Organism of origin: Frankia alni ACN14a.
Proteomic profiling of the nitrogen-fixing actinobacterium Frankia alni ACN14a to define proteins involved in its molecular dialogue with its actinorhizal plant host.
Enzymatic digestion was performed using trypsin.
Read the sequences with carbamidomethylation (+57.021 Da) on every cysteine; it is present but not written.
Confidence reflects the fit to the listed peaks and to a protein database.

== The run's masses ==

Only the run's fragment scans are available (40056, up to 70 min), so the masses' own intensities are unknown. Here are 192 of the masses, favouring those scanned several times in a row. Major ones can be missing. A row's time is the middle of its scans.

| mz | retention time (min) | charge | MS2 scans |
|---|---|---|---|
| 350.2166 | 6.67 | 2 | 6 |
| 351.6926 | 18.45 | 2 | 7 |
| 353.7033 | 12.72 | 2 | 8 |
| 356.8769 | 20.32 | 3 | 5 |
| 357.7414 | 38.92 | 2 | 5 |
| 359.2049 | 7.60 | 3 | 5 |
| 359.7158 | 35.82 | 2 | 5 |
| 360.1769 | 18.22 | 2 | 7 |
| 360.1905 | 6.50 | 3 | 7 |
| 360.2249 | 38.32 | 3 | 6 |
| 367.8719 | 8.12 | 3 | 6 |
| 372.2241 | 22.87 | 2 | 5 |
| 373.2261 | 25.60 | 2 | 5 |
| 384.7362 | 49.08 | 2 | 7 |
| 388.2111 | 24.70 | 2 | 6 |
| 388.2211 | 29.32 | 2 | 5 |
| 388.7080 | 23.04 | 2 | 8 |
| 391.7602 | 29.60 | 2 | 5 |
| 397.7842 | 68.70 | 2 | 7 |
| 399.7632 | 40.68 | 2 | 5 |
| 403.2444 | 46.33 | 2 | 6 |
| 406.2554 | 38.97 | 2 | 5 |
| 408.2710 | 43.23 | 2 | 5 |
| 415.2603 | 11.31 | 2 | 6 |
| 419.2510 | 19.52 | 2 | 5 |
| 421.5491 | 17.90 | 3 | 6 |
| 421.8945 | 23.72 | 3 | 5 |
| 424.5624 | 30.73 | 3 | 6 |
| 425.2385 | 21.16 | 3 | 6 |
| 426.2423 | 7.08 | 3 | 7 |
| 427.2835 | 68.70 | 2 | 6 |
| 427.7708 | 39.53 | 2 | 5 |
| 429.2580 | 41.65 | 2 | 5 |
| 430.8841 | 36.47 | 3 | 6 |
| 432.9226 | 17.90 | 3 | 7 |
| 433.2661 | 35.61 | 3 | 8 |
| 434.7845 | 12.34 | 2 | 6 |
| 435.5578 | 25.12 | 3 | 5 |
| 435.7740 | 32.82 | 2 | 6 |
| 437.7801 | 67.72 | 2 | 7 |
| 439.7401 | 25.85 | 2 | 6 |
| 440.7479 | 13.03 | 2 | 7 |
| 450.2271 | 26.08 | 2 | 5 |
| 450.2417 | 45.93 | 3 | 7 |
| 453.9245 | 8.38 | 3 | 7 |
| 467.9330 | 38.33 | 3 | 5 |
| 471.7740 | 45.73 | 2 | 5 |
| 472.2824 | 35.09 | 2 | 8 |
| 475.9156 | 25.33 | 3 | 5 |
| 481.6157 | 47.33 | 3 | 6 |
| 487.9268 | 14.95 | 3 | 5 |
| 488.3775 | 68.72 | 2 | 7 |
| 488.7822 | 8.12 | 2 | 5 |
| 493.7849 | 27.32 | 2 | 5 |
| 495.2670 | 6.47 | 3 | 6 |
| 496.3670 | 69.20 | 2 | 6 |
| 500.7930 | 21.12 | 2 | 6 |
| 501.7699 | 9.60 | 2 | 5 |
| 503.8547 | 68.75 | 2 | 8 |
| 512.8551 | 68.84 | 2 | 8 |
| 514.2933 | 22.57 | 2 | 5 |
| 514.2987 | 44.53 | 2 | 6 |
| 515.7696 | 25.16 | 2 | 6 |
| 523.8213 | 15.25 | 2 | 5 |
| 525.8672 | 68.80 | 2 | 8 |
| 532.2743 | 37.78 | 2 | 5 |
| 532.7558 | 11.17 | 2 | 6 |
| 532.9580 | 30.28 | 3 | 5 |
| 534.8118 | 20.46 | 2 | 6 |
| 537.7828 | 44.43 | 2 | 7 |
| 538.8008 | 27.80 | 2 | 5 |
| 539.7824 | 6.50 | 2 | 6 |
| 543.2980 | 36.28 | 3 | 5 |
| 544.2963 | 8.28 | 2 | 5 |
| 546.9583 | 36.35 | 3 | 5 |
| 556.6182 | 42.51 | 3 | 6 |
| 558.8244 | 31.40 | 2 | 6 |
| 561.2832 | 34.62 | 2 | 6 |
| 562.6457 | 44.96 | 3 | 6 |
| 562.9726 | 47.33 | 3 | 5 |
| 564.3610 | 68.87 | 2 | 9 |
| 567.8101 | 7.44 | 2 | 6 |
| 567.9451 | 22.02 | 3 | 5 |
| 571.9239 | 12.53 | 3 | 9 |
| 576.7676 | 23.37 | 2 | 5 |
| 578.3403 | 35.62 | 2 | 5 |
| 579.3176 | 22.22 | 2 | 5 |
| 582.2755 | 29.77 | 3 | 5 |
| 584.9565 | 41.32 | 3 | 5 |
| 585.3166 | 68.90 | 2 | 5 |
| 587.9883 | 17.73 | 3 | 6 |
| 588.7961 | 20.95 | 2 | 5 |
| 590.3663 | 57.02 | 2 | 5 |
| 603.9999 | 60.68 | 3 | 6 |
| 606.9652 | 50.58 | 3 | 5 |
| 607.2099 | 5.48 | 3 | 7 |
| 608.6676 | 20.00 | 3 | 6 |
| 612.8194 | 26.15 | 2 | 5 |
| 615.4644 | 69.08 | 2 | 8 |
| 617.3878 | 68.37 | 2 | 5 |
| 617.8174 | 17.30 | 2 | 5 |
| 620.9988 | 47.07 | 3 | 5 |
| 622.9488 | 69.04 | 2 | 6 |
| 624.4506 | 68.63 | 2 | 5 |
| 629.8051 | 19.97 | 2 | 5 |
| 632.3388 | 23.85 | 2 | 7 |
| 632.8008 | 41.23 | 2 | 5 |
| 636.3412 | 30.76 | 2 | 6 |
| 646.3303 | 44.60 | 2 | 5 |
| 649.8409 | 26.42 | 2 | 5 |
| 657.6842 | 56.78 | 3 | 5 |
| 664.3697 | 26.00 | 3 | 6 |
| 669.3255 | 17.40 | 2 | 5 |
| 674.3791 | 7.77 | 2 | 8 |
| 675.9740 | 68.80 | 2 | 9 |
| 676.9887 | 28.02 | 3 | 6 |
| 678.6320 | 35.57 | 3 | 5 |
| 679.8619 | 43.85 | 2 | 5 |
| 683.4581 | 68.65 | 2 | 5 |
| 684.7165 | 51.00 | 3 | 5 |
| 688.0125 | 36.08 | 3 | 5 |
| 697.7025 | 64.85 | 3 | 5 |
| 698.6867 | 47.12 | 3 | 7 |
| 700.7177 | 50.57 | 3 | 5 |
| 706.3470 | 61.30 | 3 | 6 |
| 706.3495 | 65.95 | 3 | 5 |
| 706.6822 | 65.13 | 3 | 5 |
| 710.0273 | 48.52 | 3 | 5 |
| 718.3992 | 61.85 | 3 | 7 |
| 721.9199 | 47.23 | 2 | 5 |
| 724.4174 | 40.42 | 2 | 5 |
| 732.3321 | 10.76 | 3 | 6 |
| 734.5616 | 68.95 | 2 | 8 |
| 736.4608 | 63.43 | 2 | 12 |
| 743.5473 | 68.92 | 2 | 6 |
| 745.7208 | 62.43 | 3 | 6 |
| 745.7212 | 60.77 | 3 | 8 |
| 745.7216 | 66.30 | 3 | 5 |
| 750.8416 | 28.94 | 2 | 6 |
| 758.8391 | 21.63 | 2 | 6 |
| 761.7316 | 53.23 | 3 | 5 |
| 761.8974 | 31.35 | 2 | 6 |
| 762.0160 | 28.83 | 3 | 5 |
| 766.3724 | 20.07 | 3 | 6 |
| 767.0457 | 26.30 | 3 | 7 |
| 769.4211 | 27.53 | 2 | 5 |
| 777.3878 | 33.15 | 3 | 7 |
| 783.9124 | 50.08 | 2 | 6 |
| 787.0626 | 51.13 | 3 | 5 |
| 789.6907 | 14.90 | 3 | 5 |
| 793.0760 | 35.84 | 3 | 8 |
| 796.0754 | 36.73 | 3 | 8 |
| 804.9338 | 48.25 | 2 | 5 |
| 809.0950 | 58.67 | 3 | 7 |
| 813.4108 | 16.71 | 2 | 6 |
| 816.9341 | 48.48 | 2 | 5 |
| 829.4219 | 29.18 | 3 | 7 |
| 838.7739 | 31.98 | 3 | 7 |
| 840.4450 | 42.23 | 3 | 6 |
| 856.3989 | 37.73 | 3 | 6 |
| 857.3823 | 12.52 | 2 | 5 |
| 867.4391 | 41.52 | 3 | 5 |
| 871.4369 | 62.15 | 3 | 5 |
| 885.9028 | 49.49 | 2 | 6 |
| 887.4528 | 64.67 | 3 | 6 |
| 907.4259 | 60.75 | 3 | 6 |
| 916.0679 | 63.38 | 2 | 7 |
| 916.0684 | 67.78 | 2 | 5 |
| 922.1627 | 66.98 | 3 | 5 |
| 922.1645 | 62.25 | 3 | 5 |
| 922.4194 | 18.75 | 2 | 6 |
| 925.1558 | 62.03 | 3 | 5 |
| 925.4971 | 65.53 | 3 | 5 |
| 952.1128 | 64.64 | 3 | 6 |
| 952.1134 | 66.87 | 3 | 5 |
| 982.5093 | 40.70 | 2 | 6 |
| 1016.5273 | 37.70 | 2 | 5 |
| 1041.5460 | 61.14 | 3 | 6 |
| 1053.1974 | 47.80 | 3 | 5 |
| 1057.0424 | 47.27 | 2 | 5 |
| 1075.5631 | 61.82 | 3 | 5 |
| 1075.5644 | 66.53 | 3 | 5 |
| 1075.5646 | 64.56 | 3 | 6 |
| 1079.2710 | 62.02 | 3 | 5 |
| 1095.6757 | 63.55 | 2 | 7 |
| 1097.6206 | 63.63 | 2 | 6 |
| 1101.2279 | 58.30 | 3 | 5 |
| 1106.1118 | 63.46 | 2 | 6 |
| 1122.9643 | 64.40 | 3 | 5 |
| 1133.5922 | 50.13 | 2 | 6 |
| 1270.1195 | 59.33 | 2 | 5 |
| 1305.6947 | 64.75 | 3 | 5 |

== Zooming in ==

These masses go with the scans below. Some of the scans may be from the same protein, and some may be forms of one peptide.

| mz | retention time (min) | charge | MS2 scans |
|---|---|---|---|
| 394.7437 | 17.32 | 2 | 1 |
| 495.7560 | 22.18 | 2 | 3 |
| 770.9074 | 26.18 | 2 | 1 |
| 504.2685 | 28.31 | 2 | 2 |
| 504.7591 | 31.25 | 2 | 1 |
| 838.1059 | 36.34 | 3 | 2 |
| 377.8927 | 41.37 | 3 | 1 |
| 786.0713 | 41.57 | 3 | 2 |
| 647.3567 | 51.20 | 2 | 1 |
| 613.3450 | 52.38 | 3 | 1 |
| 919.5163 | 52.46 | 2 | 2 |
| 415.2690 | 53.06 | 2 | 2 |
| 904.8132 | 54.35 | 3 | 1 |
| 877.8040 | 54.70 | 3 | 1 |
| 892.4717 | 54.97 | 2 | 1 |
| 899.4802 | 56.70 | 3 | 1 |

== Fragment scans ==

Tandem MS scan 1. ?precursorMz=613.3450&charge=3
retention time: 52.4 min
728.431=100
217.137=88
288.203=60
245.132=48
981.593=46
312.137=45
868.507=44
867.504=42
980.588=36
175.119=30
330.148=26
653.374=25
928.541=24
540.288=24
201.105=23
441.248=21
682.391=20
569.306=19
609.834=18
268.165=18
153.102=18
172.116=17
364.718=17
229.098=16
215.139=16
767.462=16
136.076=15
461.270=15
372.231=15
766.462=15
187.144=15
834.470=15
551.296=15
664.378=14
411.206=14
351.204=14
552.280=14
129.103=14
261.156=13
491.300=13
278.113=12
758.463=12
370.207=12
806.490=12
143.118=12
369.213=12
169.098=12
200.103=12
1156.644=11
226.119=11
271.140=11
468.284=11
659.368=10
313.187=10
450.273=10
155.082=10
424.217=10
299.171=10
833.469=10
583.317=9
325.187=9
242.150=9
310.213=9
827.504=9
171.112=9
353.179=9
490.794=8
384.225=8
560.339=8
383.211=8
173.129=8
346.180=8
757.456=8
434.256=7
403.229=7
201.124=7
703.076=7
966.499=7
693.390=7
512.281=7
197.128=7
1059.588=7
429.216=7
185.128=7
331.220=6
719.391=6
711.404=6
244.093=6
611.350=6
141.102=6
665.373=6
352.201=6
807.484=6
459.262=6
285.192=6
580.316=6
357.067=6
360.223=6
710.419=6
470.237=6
Peak assignments: 129.10 -> y1-H2O; 200.10 -> b2; 242.15 -> int AAV; 261.16 -> y2; 268.17 -> int GIP; 271.14 -> b3; 299.17 -> int VAAG; 312.14 -> int PMT-H2O; 313.19 -> int AAVA; 330.15 -> int PMT; 352.20 -> b4-H2O; 353.18 -> b4-NH3; 360.22 -> y3; 364.72 -> y7^2; 369.21 -> int TVPA; 370.21 -> b4; 424.22 -> b5-NH3; 429.22 -> int PMTV; 441.25 -> b5; 461.27 -> y4; 468.28 -> int PAVTV; 512.28 -> b6; 551.30 -> b7-H2O; 552.28 -> b7-NH3; 560.34 -> y5; 569.31 -> b7; 664.38 -> b8-H2O; 682.39 -> b8; 710.42 -> y7-H2O; 711.40 -> y7-NH3; 728.43 -> y7; 827.50 -> y8; 928.54 -> y9; 1059.59 -> y10; 1156.64 -> y11
Candidate: QAAVAAGIPMTVPAVTVNK [very strong]

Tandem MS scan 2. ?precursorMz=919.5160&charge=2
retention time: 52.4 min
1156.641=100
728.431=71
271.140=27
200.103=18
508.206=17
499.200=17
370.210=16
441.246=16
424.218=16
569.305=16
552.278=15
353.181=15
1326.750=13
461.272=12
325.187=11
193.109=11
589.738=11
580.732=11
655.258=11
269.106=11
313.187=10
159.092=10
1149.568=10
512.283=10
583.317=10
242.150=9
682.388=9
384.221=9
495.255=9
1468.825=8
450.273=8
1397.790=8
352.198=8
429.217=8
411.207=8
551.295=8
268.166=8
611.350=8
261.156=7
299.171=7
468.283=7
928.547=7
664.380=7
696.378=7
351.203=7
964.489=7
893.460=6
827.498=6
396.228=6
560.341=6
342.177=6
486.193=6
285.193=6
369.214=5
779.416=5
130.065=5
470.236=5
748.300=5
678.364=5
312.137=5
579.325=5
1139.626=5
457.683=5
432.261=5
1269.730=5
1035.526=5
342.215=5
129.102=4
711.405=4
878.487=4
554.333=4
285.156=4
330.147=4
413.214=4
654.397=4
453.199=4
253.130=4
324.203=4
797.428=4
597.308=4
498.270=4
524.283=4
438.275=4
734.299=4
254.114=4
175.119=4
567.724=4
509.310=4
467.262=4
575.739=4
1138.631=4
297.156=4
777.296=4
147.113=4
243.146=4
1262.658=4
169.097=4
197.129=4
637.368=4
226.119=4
Same neutral mass as scan 1, at another charge and at about the same time. Shared peaks include scan 1's b8, y2, y4, y5, y7, y8, y9 and y11.
Peak assignments: 129.10 -> y1-H2O; 147.11 -> y1; 169.10 -> int PA; 197.13 -> int VP; 200.10 -> b2; 242.15 -> int AAV; 243.15 -> a3; 253.13 -> b3-H2O; 254.11 -> b3-NH3; 261.16 -> y2; 268.17 -> int GIP; 271.14 -> b3; 299.17 -> int VAAG; 312.14 -> int PMT-H2O; 313.19 -> int AAVA; 330.15 -> int PMT; 342.22 -> y3-H2O; 352.20 -> b4-H2O; 353.18 -> b4-NH3; 369.21 -> int TVPA; 370.21 -> b4; 424.22 -> b5-NH3; 429.22 -> int PMTV; 441.25 -> b5; 461.27 -> y4; 468.28 -> int PAVTV; 495.26 -> b6-NH3; 512.28 -> b6; 551.30 -> b7-H2O; 552.28 -> b7-NH3; 560.34 -> y5; 569.31 -> b7; 597.31 -> int PMTVPA; 654.40 -> a8; 664.38 -> b8-H2O; 682.39 -> b8; 711.41 -> y7-NH3; 728.43 -> y7; 827.50 -> y8; 893.46 -> b10-NH3; 928.55 -> y9; 1138.63 -> y11-H2O; 1139.63 -> y11-H2O 13C; 1156.64 -> y11; 1269.73 -> y12; 1326.75 -> y13; 1397.79 -> y14; 1468.83 -> y15
Candidate: QAAVAAGIPMTVPAVTVNK [very strong]

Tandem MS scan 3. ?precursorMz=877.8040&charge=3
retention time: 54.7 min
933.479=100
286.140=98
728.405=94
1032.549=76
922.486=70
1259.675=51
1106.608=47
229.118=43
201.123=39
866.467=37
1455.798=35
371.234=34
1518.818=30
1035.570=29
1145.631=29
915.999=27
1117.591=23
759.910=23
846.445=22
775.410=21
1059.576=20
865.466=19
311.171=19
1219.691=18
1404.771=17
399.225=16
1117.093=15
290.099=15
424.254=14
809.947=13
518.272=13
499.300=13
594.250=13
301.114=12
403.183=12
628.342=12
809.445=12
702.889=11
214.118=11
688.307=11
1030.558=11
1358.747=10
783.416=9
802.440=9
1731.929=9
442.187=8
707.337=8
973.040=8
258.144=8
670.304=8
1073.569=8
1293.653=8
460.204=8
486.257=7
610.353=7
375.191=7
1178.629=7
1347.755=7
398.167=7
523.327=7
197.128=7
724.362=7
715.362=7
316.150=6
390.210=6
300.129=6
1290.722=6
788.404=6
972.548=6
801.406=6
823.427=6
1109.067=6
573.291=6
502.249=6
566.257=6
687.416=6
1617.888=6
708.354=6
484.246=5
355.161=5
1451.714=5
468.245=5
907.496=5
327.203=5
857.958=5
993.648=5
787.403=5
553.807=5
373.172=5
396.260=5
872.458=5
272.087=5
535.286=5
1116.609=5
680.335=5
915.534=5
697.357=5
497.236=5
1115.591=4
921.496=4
Peak assignments: 201.12 -> a2; 214.12 -> int VN; 229.12 -> b2; 258.14 -> a3; 272.09 -> int SSD-H2O; 286.14 -> b3; 290.10 -> int SSD; 300.13 -> int NGGA; 316.15 -> int SDI; 327.20 -> int IVN; 390.21 -> y4; 399.23 -> b4; 403.18 -> int ISSD; 468.25 -> b5-H2O; 486.26 -> b5; 518.27 -> y6; 553.81 -> y12^2; 573.29 -> b6; 610.35 -> y13^2; 670.30 -> b7-H2O; 702.89 -> y16^2; 728.41 -> y8; 759.91 -> y17^2; 801.41 -> b8; 809.45 -> y18^2; 809.95 -> y18^2 13C; 857.96 -> y19-NH3^2; 865.47 -> y9; 866.47 -> y19^2; 907.50 -> y20-NH3^2; 916.00 -> y20^2; 922.49 -> y10; 972.55 -> y21^2; 1035.57 -> y11; 1073.57 -> y23^2; 1106.61 -> y12; 1117.09 -> y24^2; 1117.59 -> y24^2 13C; 1219.69 -> y13; 1290.72 -> y14; 1347.76 -> y15; 1404.77 -> y16; 1518.82 -> y17; 1617.89 -> y18; 1731.93 -> y19
Candidate: DLGISSDIVNVNGGAIAIGHPLGASGAR [very strong]

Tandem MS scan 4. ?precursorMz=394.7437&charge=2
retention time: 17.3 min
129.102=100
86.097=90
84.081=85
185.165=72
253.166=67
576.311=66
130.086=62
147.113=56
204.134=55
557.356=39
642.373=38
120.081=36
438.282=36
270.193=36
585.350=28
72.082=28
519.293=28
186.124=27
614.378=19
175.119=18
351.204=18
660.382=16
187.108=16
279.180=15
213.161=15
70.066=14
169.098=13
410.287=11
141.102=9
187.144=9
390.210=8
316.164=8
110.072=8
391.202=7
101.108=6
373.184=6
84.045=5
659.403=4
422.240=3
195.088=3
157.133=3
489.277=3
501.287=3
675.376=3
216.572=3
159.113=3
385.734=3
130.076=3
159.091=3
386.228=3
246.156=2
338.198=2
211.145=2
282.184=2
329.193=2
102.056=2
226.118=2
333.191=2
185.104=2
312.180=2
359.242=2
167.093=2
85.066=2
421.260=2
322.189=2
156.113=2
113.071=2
Peak assignments: 70.07 -> P immonium; 84.08 -> K-NH3 immonium; 86.10 -> L/I immonium; 101.11 -> K immonium; 120.08 -> F immonium; 129.10 -> y1-H2O; 130.09 -> y1-NH3; 141.10 -> int PA-CO; 147.11 -> y1; 169.10 -> int PA; 186.12 -> y2-H2O; 187.11 -> y2-NH3; 204.13 -> y2; 253.17 -> b2-NH3; 270.19 -> b2; 316.16 -> int PAF; 333.19 -> y3-H2O; 338.20 -> y6^2; 351.20 -> y3; 385.73 -> precursor-H2O^2; 386.23 -> precursor-NH3^2; 410.29 -> a4; 421.26 -> b4-NH3; 422.24 -> y4; 438.28 -> b4; 519.29 -> y5; 557.36 -> a5; 585.35 -> b5; 614.38 -> a6; 642.37 -> b6
Candidate: LRPAFGK [very strong]
Apparently also in the isolation window: LVSVSQR, charge 2, m/z 394.73; its peaks: 175.12 -> y1; 213.16 -> b2; 390.21 -> y3; 489.28 -> y4; 576.31 -> y5; 675.38 -> y6

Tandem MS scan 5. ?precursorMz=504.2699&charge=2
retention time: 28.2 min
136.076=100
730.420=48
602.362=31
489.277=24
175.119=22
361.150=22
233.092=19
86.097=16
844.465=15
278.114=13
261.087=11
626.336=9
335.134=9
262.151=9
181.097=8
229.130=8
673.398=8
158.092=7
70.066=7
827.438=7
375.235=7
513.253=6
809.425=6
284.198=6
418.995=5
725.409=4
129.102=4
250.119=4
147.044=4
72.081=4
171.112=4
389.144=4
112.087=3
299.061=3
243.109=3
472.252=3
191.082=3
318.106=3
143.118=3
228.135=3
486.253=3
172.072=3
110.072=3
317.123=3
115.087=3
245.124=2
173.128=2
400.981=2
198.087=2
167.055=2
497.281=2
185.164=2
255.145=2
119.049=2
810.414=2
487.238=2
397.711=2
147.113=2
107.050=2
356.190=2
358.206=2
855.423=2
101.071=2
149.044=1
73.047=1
Peak assignments: 86.10 -> L/I immonium; 112.09 -> R-NH3 immonium; 136.08 -> Y immonium; 158.09 -> y1-NH3; 172.07 -> int NG; 175.12 -> y1; 228.14 -> int LN; 243.11 -> int NGA; 245.12 -> y2-NH3; 250.12 -> a2; 261.09 -> b2-NH3; 262.15 -> y2; 278.11 -> b2; 317.12 -> b3-H2O; 318.11 -> b3-NH3; 335.13 -> b3; 356.19 -> int NGAL; 358.21 -> y3-NH3; 375.24 -> y3; 389.14 -> b4-NH3; 472.25 -> y4-NH3; 489.28 -> y4; 602.36 -> y5; 673.40 -> y6; 730.42 -> y7; 827.44 -> y8-NH3; 844.47 -> y8
Candidate: YNGALNISR [strong]

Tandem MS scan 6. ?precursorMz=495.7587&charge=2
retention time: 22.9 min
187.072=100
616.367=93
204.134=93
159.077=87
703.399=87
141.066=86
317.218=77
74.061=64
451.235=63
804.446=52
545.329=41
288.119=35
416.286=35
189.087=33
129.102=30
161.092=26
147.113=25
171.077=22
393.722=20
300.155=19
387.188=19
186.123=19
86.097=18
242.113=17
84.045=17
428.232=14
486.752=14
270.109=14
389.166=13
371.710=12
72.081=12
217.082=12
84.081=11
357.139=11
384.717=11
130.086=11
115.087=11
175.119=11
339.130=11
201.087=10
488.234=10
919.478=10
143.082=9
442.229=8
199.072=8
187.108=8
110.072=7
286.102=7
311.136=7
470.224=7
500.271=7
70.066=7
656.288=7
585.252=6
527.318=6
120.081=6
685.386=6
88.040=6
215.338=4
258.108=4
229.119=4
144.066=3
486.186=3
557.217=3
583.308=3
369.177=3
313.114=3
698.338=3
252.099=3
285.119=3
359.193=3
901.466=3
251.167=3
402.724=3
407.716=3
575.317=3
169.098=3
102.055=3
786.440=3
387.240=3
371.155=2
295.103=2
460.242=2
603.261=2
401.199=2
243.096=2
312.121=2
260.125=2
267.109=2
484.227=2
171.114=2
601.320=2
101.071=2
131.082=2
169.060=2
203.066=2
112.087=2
Peak assignments: 72.08 -> V immonium; 74.06 -> T immonium; 84.05 -> E-H2O immonium; 84.08 -> K-NH3 immonium; 86.10 -> L/I immonium; 88.04 -> D immonium; 102.06 -> E immonium; 129.10 -> y1-H2O; 130.09 -> y1-NH3; 147.11 -> y1; 159.08 -> a2; 161.09 -> int TS-CO; 169.06 -> b2-H2O; 171.08 -> int TS-H2O; 171.11 -> int LG; 186.12 -> y2-H2O; 187.07 -> b2; 187.11 -> y2-NH3; 189.09 -> int TS; 199.07 -> int DT-H2O; 201.09 -> int AE; 204.13 -> y2; 217.08 -> int DT; 229.12 -> int EV; 260.13 -> a3; 270.11 -> b3-H2O; 288.12 -> b3; 300.16 -> int AEV; 317.22 -> y3; 357.14 -> b4-H2O; 387.19 -> int SAEV; 389.17 -> int TSAE; 393.72 -> y8-H2O^2; 402.72 -> y8^2; 416.29 -> y4; 451.24 -> y9-H2O^2; 460.24 -> y9^2; 486.75 -> precursor-H2O^2; 527.32 -> y5-H2O; 545.33 -> y5; 557.22 -> b6-H2O; 616.37 -> y6; 656.29 -> b7-H2O; 685.39 -> y7-H2O; 703.40 -> y7; 786.44 -> y8-H2O; 804.45 -> y8; 901.47 -> y9-H2O; 919.48 -> y9
Candidate: ADTSAEVLGK [very strong]

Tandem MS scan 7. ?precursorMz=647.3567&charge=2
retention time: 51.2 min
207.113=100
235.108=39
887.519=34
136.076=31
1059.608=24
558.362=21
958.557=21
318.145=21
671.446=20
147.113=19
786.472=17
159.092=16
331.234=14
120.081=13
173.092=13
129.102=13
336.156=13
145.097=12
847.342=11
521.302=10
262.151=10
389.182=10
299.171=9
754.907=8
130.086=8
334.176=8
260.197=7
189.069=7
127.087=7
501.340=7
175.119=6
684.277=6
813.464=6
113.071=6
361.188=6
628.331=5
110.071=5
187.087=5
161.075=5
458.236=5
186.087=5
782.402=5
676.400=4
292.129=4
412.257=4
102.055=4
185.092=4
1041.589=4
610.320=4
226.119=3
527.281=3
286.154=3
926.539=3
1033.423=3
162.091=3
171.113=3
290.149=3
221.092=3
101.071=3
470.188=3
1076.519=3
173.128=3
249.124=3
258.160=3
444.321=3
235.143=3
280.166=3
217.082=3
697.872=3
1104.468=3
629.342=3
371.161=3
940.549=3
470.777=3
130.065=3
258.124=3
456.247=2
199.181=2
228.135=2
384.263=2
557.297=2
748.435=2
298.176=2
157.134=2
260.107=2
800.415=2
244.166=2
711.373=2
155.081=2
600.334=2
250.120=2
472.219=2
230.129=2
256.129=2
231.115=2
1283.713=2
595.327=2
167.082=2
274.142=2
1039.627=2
Peak assignments: 120.08 -> F immonium; 129.10 -> y1-H2O; 130.09 -> y1-NH3; 145.10 -> int TA-CO; 147.11 -> y1; 155.08 -> int TA-H2O; 171.11 -> int LG; 173.09 -> int TA; 207.11 -> a2; 217.08 -> int TD; 228.14 -> int LGG; 235.11 -> b2; 249.12 -> int FT; 256.13 -> int TAT-H2O; 260.20 -> y2; 274.14 -> int TAT; 299.17 -> int GGIA; 318.15 -> b3-H2O; 331.23 -> y3; 336.16 -> b3; 389.18 -> b4-H2O; 444.32 -> y4; 470.78 -> y10-H2O^2; 501.34 -> y5; 521.30 -> y11-H2O^2; 558.36 -> y6; 595.33 -> y12-NH3^2; 671.45 -> y7; 786.47 -> y8; 887.52 -> y9; 940.55 -> y10-H2O; 958.56 -> y10; 1041.59 -> y11-H2O; 1059.61 -> y11
Candidate: SFTATDLGGIAIK [very strong]

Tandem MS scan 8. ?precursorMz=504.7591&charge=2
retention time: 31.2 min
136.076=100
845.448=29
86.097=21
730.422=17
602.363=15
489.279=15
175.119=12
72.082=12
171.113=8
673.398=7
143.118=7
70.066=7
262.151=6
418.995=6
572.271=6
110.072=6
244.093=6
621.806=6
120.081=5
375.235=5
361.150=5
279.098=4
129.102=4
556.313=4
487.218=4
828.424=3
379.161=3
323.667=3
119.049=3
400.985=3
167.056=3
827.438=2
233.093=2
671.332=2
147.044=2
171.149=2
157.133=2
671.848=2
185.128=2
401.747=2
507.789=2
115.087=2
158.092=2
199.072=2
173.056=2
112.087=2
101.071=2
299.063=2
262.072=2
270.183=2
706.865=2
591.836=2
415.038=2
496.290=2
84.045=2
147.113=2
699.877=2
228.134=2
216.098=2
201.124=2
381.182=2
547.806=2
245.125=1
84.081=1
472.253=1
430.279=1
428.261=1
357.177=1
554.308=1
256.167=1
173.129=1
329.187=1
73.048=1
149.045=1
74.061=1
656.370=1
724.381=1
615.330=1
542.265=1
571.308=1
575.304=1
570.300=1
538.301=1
Against scan 5, the neutral mass is about 0.98 Da heavier. Shared peaks include scan 5's y1, y2, y3, y4, y5, y6 and y7. Shifted by that mass: that scan's b2 to 279.10, y8 to 845.45.
Peak assignments: 86.10 -> L/I immonium; 112.09 -> R-NH3 immonium; 136.08 -> Y immonium; 157.13 -> int AL-CO; 158.09 -> y1-NH3; 173.06 -> int N[Deamidated]G; 173.13 -> int IS-CO; 175.12 -> y1; 185.13 -> int AL; 201.12 -> int IS; 228.13 -> int LN; 244.09 -> int N[Deamidated]GA; 245.13 -> y2-NH3; 262.07 -> b2-NH3; 262.15 -> y2; 279.10 -> b2; 357.18 -> int N[Deamidated]GAL; 375.24 -> y3; 472.25 -> y4-NH3; 489.28 -> y4; 602.36 -> y5; 656.37 -> y6-NH3; 673.40 -> y6; 730.42 -> y7; 827.44 -> y8-H2O; 828.42 -> y8-NH3; 845.45 -> y8
Candidate: YN[Deamidated]GALNISR [very strong]

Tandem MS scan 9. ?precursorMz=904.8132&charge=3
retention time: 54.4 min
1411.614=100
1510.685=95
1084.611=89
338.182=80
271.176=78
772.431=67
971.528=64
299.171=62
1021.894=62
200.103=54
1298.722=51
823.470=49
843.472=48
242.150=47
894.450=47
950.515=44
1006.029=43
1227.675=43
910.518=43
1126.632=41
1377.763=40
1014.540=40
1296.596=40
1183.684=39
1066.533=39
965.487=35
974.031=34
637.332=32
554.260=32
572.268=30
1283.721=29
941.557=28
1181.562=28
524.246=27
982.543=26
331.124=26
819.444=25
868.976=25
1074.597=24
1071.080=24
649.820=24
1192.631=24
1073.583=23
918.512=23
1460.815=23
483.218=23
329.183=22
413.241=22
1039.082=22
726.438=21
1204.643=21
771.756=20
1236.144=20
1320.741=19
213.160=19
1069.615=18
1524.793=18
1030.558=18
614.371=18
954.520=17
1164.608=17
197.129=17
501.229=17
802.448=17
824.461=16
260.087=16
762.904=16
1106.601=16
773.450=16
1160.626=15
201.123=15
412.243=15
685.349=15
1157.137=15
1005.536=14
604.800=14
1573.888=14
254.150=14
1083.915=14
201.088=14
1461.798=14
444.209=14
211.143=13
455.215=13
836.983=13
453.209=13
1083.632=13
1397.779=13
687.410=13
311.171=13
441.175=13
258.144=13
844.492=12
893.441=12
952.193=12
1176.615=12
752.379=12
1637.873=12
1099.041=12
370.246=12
Peak assignments: 242.15 -> b3; 258.14 -> int GLS; 260.09 -> int SGD; 299.17 -> y6-NH3^2; 311.17 -> b4-H2O; 329.18 -> b4; 331.12 -> int SGDA; 483.22 -> b6-H2O; 501.23 -> b6; 554.26 -> b7-H2O; 572.27 -> b7; 685.35 -> b8; 762.90 -> y15^2; 772.43 -> y8; 819.44 -> y16^2; 836.98 -> y17-CH4SO^2; 843.47 -> y9; 868.98 -> y17^2; 918.51 -> y18-CH4SO^2; 950.52 -> y18^2; 971.53 -> y10; 982.54 -> y19-CH4SO^2; 1005.54 -> y19-H2O^2; 1006.03 -> y19-NH3^2; 1014.54 -> y19^2; 1039.08 -> y20-CH4SO^2; 1071.08 -> y20^2; 1074.60 -> y21-CH4SO^2; 1084.61 -> y11; 1106.60 -> y21^2; 1160.63 -> y23-CH4SO^2; 1183.68 -> y12; 1192.63 -> y23^2; 1236.14 -> y24^2; 1320.74 -> y13; 1377.76 -> y14; 1524.79 -> y15; 1573.89 -> y16-CH4SO; 1637.87 -> y16
Candidate: AGLSGDAIQYVIM[Oxidation]GHVIQAGTGPITAR [very strong]

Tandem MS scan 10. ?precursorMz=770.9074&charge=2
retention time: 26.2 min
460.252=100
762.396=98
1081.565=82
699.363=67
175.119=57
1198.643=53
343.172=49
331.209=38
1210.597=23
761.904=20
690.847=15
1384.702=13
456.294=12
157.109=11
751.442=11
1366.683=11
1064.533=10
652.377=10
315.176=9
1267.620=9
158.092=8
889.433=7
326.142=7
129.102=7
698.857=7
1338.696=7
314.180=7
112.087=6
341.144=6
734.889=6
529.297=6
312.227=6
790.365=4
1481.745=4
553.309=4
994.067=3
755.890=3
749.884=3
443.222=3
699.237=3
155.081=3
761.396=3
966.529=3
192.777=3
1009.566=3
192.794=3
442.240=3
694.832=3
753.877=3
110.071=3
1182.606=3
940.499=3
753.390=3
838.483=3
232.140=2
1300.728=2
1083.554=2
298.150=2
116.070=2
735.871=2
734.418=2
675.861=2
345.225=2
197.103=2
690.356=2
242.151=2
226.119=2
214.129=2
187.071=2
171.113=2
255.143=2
Peak assignments: 112.09 -> R-NH3 immonium; 157.11 -> y1-H2O; 158.09 -> y1-NH3; 175.12 -> y1; 187.07 -> int GE; 197.10 -> b2-NH3; 214.13 -> b2; 312.23 -> int LVV; 314.18 -> y3-NH3; 315.18 -> a3; 326.14 -> b3-NH3; 331.21 -> y3; 343.17 -> b3; 442.24 -> y4-H2O; 443.22 -> y4-NH3; 460.25 -> y4; 553.31 -> b5; 652.38 -> b6; 734.42 -> b7-NH3; 751.44 -> b7; 761.90 -> precursor-H2O^2; 762.40 -> precursor-NH3^2; 790.37 -> y7; 838.48 -> b8; 889.43 -> y8; 966.53 -> b9; 1064.53 -> b10-NH3; 1081.57 -> b10; 1182.61 -> a11; 1198.64 -> y11; 1210.60 -> b11; 1267.62 -> b12; 1338.70 -> a13; 1366.68 -> b13; 1384.70 -> y13
Candidate: RGEPLVVSQDEGVR [very strong]

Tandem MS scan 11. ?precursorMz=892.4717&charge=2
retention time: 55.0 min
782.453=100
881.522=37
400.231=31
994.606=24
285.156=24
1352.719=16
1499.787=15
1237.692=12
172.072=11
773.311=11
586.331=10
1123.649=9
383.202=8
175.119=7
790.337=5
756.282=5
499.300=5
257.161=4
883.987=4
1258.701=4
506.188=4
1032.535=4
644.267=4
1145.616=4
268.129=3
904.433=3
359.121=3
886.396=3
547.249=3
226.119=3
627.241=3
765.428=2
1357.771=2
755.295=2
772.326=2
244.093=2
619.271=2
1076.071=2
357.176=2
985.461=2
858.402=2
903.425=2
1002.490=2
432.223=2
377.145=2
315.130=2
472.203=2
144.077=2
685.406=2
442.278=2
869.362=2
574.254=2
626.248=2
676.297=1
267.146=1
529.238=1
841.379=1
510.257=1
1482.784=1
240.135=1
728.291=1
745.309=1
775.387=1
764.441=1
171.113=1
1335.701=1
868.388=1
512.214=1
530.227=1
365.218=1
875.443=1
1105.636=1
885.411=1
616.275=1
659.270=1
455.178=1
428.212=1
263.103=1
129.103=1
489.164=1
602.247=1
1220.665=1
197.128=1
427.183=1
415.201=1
Peak assignments: 144.08 -> a2; 171.11 -> int GL; 172.07 -> b2; 175.12 -> y1; 197.13 -> int VP; 226.12 -> int PQ; 244.09 -> int NE; 257.16 -> a3; 263.10 -> int FD; 267.15 -> b3-H2O; 268.13 -> b3-NH3; 285.16 -> b3; 357.18 -> int NEI; 359.12 -> int DNE; 377.15 -> int FDN; 383.20 -> y3-NH3; 400.23 -> y3; 415.20 -> b4-NH3; 432.22 -> b4; 472.20 -> int DNEI; 499.30 -> y4; 506.19 -> int FDNE; 529.24 -> b5-H2O; 530.23 -> b5-NH3; 547.25 -> b5; 586.33 -> y5; 644.27 -> b6-NH3; 685.41 -> y6; 764.44 -> y7-H2O; 765.43 -> y7-NH3; 772.33 -> b7-H2O; 773.31 -> b7-NH3; 782.45 -> y7; 790.34 -> b7; 881.52 -> y8; 885.41 -> b8-H2O; 886.40 -> b8-NH3; 903.43 -> b8; 985.46 -> b9-NH3; 994.61 -> y9; 1002.49 -> b9; 1105.64 -> y10-H2O; 1123.65 -> y10; 1220.67 -> y11-NH3; 1237.69 -> y11; 1335.70 -> y12-NH3; 1352.72 -> y12; 1499.79 -> y13
Candidate: NGLFDNEIVPVSVPQR [very strong]

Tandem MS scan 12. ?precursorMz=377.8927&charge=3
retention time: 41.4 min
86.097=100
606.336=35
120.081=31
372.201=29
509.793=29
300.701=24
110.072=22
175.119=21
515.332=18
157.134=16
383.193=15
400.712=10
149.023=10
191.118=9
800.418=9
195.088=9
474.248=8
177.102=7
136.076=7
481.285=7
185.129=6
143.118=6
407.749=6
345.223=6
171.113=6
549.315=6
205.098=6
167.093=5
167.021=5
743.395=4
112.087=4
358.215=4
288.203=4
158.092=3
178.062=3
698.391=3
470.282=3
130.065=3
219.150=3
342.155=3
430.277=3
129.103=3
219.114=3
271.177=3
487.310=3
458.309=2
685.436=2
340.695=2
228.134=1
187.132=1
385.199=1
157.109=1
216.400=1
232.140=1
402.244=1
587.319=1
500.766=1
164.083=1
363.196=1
Peak assignments: 86.10 -> L/I immonium; 112.09 -> R-NH3 immonium; 120.08 -> F immonium; 143.12 -> a2; 157.11 -> y1-H2O; 158.09 -> y1-NH3; 171.11 -> b2; 175.12 -> y1; 177.10 -> int GF-CO; 205.10 -> int GF; 300.70 -> y5^2; 358.22 -> y6^2; 407.75 -> y7^2; 470.28 -> y4-NH3; 481.29 -> y8^2; 487.31 -> y4; 509.79 -> y9^2; 698.39 -> y6-NH3
Candidate: LGFVDIGVRR [very strong]
Apparently also in the isolation window: AGLGLLGR, charge 2, m/z 378.74; its peaks: 232.14 -> y2; 345.22 -> y3; 458.31 -> y4; 515.33 -> y5; 685.44 -> y7

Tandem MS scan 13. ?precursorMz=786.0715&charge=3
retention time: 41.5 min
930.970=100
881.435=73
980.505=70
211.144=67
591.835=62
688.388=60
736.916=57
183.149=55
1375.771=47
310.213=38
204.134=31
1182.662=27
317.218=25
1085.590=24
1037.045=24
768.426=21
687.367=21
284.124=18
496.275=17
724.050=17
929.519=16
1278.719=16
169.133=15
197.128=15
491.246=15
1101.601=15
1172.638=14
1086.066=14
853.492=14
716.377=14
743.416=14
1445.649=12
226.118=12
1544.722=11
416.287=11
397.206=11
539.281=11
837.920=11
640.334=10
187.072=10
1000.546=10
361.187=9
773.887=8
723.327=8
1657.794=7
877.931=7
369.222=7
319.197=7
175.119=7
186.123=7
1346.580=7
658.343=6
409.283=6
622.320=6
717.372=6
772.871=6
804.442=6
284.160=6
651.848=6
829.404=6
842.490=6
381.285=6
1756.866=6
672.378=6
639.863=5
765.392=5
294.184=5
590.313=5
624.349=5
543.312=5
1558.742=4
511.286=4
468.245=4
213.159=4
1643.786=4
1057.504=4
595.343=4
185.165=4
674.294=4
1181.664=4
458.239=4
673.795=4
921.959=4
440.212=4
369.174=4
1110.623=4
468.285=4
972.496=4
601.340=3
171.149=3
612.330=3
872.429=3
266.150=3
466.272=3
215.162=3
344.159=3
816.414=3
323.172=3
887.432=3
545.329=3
Compared with scan 6, the neutral mass is about 1365.69 Da heavier. Recurring here: that scan's y2, y3, y4, y5 and y8.
Peak assignments: 186.12 -> y2-H2O; 187.07 -> b2; 204.13 -> y2; 284.12 -> b3; 310.21 -> int PLV; 317.22 -> y3; 397.21 -> b4; 409.28 -> int PLVV; 416.29 -> y4; 468.29 -> a5; 496.28 -> b5; 545.33 -> y5; 595.34 -> b6; 651.85 -> y13^2; 716.38 -> y14^2; 724.05 -> y21^3; 773.89 -> y15^2; 804.44 -> y8; 829.40 -> y16-NH3^2; 837.92 -> y16^2; 872.43 -> y17-H2O^2; 881.44 -> y17^2; 921.96 -> y18-H2O^2; 930.97 -> y18^2; 972.50 -> y10-H2O; 980.51 -> y19^2; 1037.05 -> y20^2; 1657.79 -> y16-NH3
Candidate: GEPLVVSQDEGVRADTSAEVLGK [very strong]

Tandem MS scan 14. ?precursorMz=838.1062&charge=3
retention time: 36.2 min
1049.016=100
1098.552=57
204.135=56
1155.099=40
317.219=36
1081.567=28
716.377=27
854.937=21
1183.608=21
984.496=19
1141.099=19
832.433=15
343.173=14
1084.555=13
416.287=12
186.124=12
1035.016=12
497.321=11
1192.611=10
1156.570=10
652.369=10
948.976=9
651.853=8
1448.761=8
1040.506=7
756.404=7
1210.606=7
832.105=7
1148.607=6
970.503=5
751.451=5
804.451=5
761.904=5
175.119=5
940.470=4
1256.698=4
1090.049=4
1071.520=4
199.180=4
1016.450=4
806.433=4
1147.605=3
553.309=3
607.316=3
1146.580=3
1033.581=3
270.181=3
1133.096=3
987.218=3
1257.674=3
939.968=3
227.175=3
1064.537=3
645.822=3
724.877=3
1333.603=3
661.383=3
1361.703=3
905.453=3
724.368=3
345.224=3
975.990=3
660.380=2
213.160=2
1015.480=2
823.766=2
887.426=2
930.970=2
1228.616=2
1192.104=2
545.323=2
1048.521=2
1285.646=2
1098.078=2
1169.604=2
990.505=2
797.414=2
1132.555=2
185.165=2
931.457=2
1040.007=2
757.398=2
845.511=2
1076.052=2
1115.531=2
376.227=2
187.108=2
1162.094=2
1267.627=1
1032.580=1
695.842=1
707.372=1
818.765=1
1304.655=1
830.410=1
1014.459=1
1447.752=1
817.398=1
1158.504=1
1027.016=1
Compared with scan 13, this peptide measures about 156.10 Da heavier. Recurring here: that scan's y2, y3, y4, y5, y8, y13^2, y14^2 and y18^2. Moved by the same mass: that scan's b2 to 343.17 (b3 here), b4 to 553.31 (b5 here), b6 to 751.45 (b7 here).
Peak assignments: 185.17 -> int LV-CO; 186.12 -> y2-H2O; 187.11 -> y2-NH3; 204.14 -> y2; 213.16 -> int LV; 270.18 -> int VLG; 317.22 -> y3; 343.17 -> b3; 376.23 -> b7^2; 416.29 -> y4; 545.32 -> y5; 553.31 -> b5; 651.85 -> y13^2; 707.37 -> y14-H2O^2; 716.38 -> y14^2; 751.45 -> b7; 761.90 -> b14^2; 797.41 -> b15^2; 804.45 -> y8; 832.11 -> precursor-H2O^3; 832.43 -> precursor-NH3^3; 854.94 -> b16^2; 905.45 -> b17^2; 930.97 -> y18^2; 939.97 -> b18-H2O^2; 940.47 -> b18-NH3^2; 948.98 -> b18^2; 975.99 -> b19-NH3^2; 984.50 -> b19^2; 990.51 -> y10; 1040.01 -> b20-H2O^2; 1040.51 -> b20-NH3^2; 1049.02 -> b20^2; 1064.54 -> b10-NH3; 1081.57 -> b10; 1090.05 -> b21-NH3^2; 1098.55 -> b21^2; 1141.10 -> y22-H2O^2; 1146.58 -> b22-NH3^2; 1155.10 -> b22^2; 1169.60 -> y23-H2O^2; 1183.61 -> b23^2; 1192.61 -> b11-H2O; 1210.61 -> b11; 1267.63 -> b12
Candidate: RGEPLVVSQDEGVRADTSAEVLGK [very strong]

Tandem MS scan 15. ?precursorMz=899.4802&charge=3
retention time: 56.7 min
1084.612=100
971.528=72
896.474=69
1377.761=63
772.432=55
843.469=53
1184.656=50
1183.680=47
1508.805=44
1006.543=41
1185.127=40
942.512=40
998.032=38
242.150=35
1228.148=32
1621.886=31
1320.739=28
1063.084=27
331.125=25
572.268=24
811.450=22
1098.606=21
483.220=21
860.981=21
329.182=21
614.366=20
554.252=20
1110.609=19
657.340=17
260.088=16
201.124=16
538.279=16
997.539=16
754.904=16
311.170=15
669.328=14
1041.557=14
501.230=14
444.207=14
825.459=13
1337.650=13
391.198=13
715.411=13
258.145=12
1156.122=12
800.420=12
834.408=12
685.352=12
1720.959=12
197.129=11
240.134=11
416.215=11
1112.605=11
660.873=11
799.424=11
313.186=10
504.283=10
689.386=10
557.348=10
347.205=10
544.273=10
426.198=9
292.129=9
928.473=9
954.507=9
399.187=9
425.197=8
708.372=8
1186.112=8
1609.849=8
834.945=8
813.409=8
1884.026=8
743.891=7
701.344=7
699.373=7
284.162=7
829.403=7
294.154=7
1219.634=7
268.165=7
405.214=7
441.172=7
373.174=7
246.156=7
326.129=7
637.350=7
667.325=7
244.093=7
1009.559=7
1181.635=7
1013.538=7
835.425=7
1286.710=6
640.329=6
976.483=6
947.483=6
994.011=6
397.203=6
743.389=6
Relative to scan 9, the neutral mass is about 16.00 Da lighter. Recurring here: that scan's b8, y8, y9, y10, y11, y12, y13 and y14. Moved by the same mass, divided by the ion's charge: that scan's y15 to 1508.81, y15^2 to 754.90, y16 to 1621.89, y16^2 to 811.45, y17^2 to 860.98.
Peak assignments: 201.12 -> int LS; 240.13 -> int GLS-H2O; 242.15 -> b3; 244.09 -> int GDA; 246.16 -> y2; 258.15 -> int GLS; 260.09 -> int SGD; 268.17 -> int GPI; 292.13 -> int QY; 294.15 -> int GHV; 311.17 -> b4-H2O; 313.19 -> int AIQ; 326.13 -> int MGH; 329.18 -> b4; 331.13 -> int SGDA; 347.21 -> y3; 373.17 -> int LSGD; 391.20 -> int QYV; 405.21 -> int IQY; 425.20 -> int MGHV; 483.22 -> b6-H2O; 501.23 -> b6; 504.28 -> int IQYV; 544.27 -> a7; 554.25 -> b7-H2O; 572.27 -> b7; 614.37 -> y6; 660.87 -> y13^2; 685.35 -> b8; 689.39 -> y14^2; 715.41 -> y7; 754.90 -> y15^2; 772.43 -> y8; 811.45 -> y16^2; 813.41 -> b9; 825.46 -> y9-H2O; 843.47 -> y9; 860.98 -> y17^2; 942.51 -> y18^2; 954.51 -> y10-NH3; 971.53 -> y10; 976.48 -> b10; 997.54 -> y19-H2O^2; 998.03 -> y19-NH3^2; 1006.54 -> y19^2; 1063.08 -> y20^2; 1084.61 -> y11; 1098.61 -> y21^2; 1156.12 -> y22^2; 1183.68 -> y12; 1219.63 -> y24-NH3^2; 1228.15 -> y24^2; 1320.74 -> y13; 1377.76 -> y14; 1508.81 -> y15; 1621.89 -> y16; 1720.96 -> y17; 1884.03 -> y18
Candidate: AGLSGDAIQYVIMGHVIQAGTGPITAR [very strong]

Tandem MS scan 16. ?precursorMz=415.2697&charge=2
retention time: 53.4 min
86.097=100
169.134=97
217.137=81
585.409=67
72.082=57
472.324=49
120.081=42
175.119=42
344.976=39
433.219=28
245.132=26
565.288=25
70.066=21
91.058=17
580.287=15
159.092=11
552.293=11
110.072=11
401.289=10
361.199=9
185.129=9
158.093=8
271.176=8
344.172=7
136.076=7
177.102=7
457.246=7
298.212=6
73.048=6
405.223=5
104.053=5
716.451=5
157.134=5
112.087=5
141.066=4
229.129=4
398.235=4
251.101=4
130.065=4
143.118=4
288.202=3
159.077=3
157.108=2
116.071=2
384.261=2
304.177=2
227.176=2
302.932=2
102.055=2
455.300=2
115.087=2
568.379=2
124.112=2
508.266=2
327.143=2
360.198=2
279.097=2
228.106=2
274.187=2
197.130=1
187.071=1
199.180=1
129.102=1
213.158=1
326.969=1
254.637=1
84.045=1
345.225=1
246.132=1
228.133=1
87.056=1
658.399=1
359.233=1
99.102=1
Peak assignments: 86.10 -> L/I immonium; 104.05 -> M immonium; 112.09 -> R-NH3 immonium; 157.11 -> y1-H2O; 157.13 -> int IA-CO; 158.09 -> y1-NH3; 175.12 -> y1; 185.13 -> int IA; 199.18 -> int LL-CO; 217.14 -> a2; 227.18 -> int LL; 245.13 -> b2; 271.18 -> y2-NH3; 288.20 -> y2; 298.21 -> int IAL; 384.26 -> y3-NH3; 401.29 -> y3; 455.30 -> y4-NH3; 472.32 -> y4; 568.38 -> y5-NH3; 585.41 -> y5; 716.45 -> y6
Candidate: LMIALLR [very strong]

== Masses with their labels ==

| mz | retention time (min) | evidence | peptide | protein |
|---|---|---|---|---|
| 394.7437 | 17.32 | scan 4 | LRPAFGK | atoB |
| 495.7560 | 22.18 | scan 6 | ADTSAEVLGK | atoB |
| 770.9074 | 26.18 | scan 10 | RGEPLVVSQDEGVR | atoB |
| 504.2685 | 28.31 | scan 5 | YNGALNISR | atoB |
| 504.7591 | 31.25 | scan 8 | YN[Deamidated]GALNISR | atoB |
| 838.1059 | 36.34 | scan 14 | RGEPLVVSQDEGVRADTSAEVLGK | atoB |
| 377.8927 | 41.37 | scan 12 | LGFVDIGVRR | Acetyltransferase (Q0RRM4) |
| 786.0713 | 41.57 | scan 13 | GEPLVVSQDEGVRADTSAEVLGK | atoB |
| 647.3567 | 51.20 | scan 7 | SFTATDLGGIAIK | atoB |
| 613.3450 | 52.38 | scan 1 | QAAVAAGIPMTVPAVTVNK | atoB |
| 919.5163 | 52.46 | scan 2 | QAAVAAGIPMTVPAVTVNK | atoB |
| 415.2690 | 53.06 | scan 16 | LMIALLR | Acetyltransferase (Q0RRM4) |
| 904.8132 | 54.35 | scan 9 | AGLSGDAIQYVIM[Oxidation]GHVIQAGTGPITAR | atoB |
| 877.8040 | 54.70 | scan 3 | DLGISSDIVNVNGGAIAIGHPLGASGAR | atoB |
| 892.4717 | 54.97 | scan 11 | NGLFDNEIVPVSVPQR | atoB |
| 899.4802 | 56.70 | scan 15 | AGLSGDAIQYVIMGHVIQAGTGPITAR | atoB |

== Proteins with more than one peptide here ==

- Scans 1, 2, 3, 4, 5, 6, 7, 8, 9, 10, 11, 13, 14 and 15: 11 peptides of Probable acetyl-CoA acetyltransferase (atoB, Q0RDD4). These scans cover residues 23-35, 41-86, 164-172, 192-238 and 330-357 of its 395 residues.
- Scans 12 and 16: 2 peptides of Acetyltransferase (FRAAL1129, Q0RRM4). These scans cover residues 121-127 and 155-164 of its 206 residues.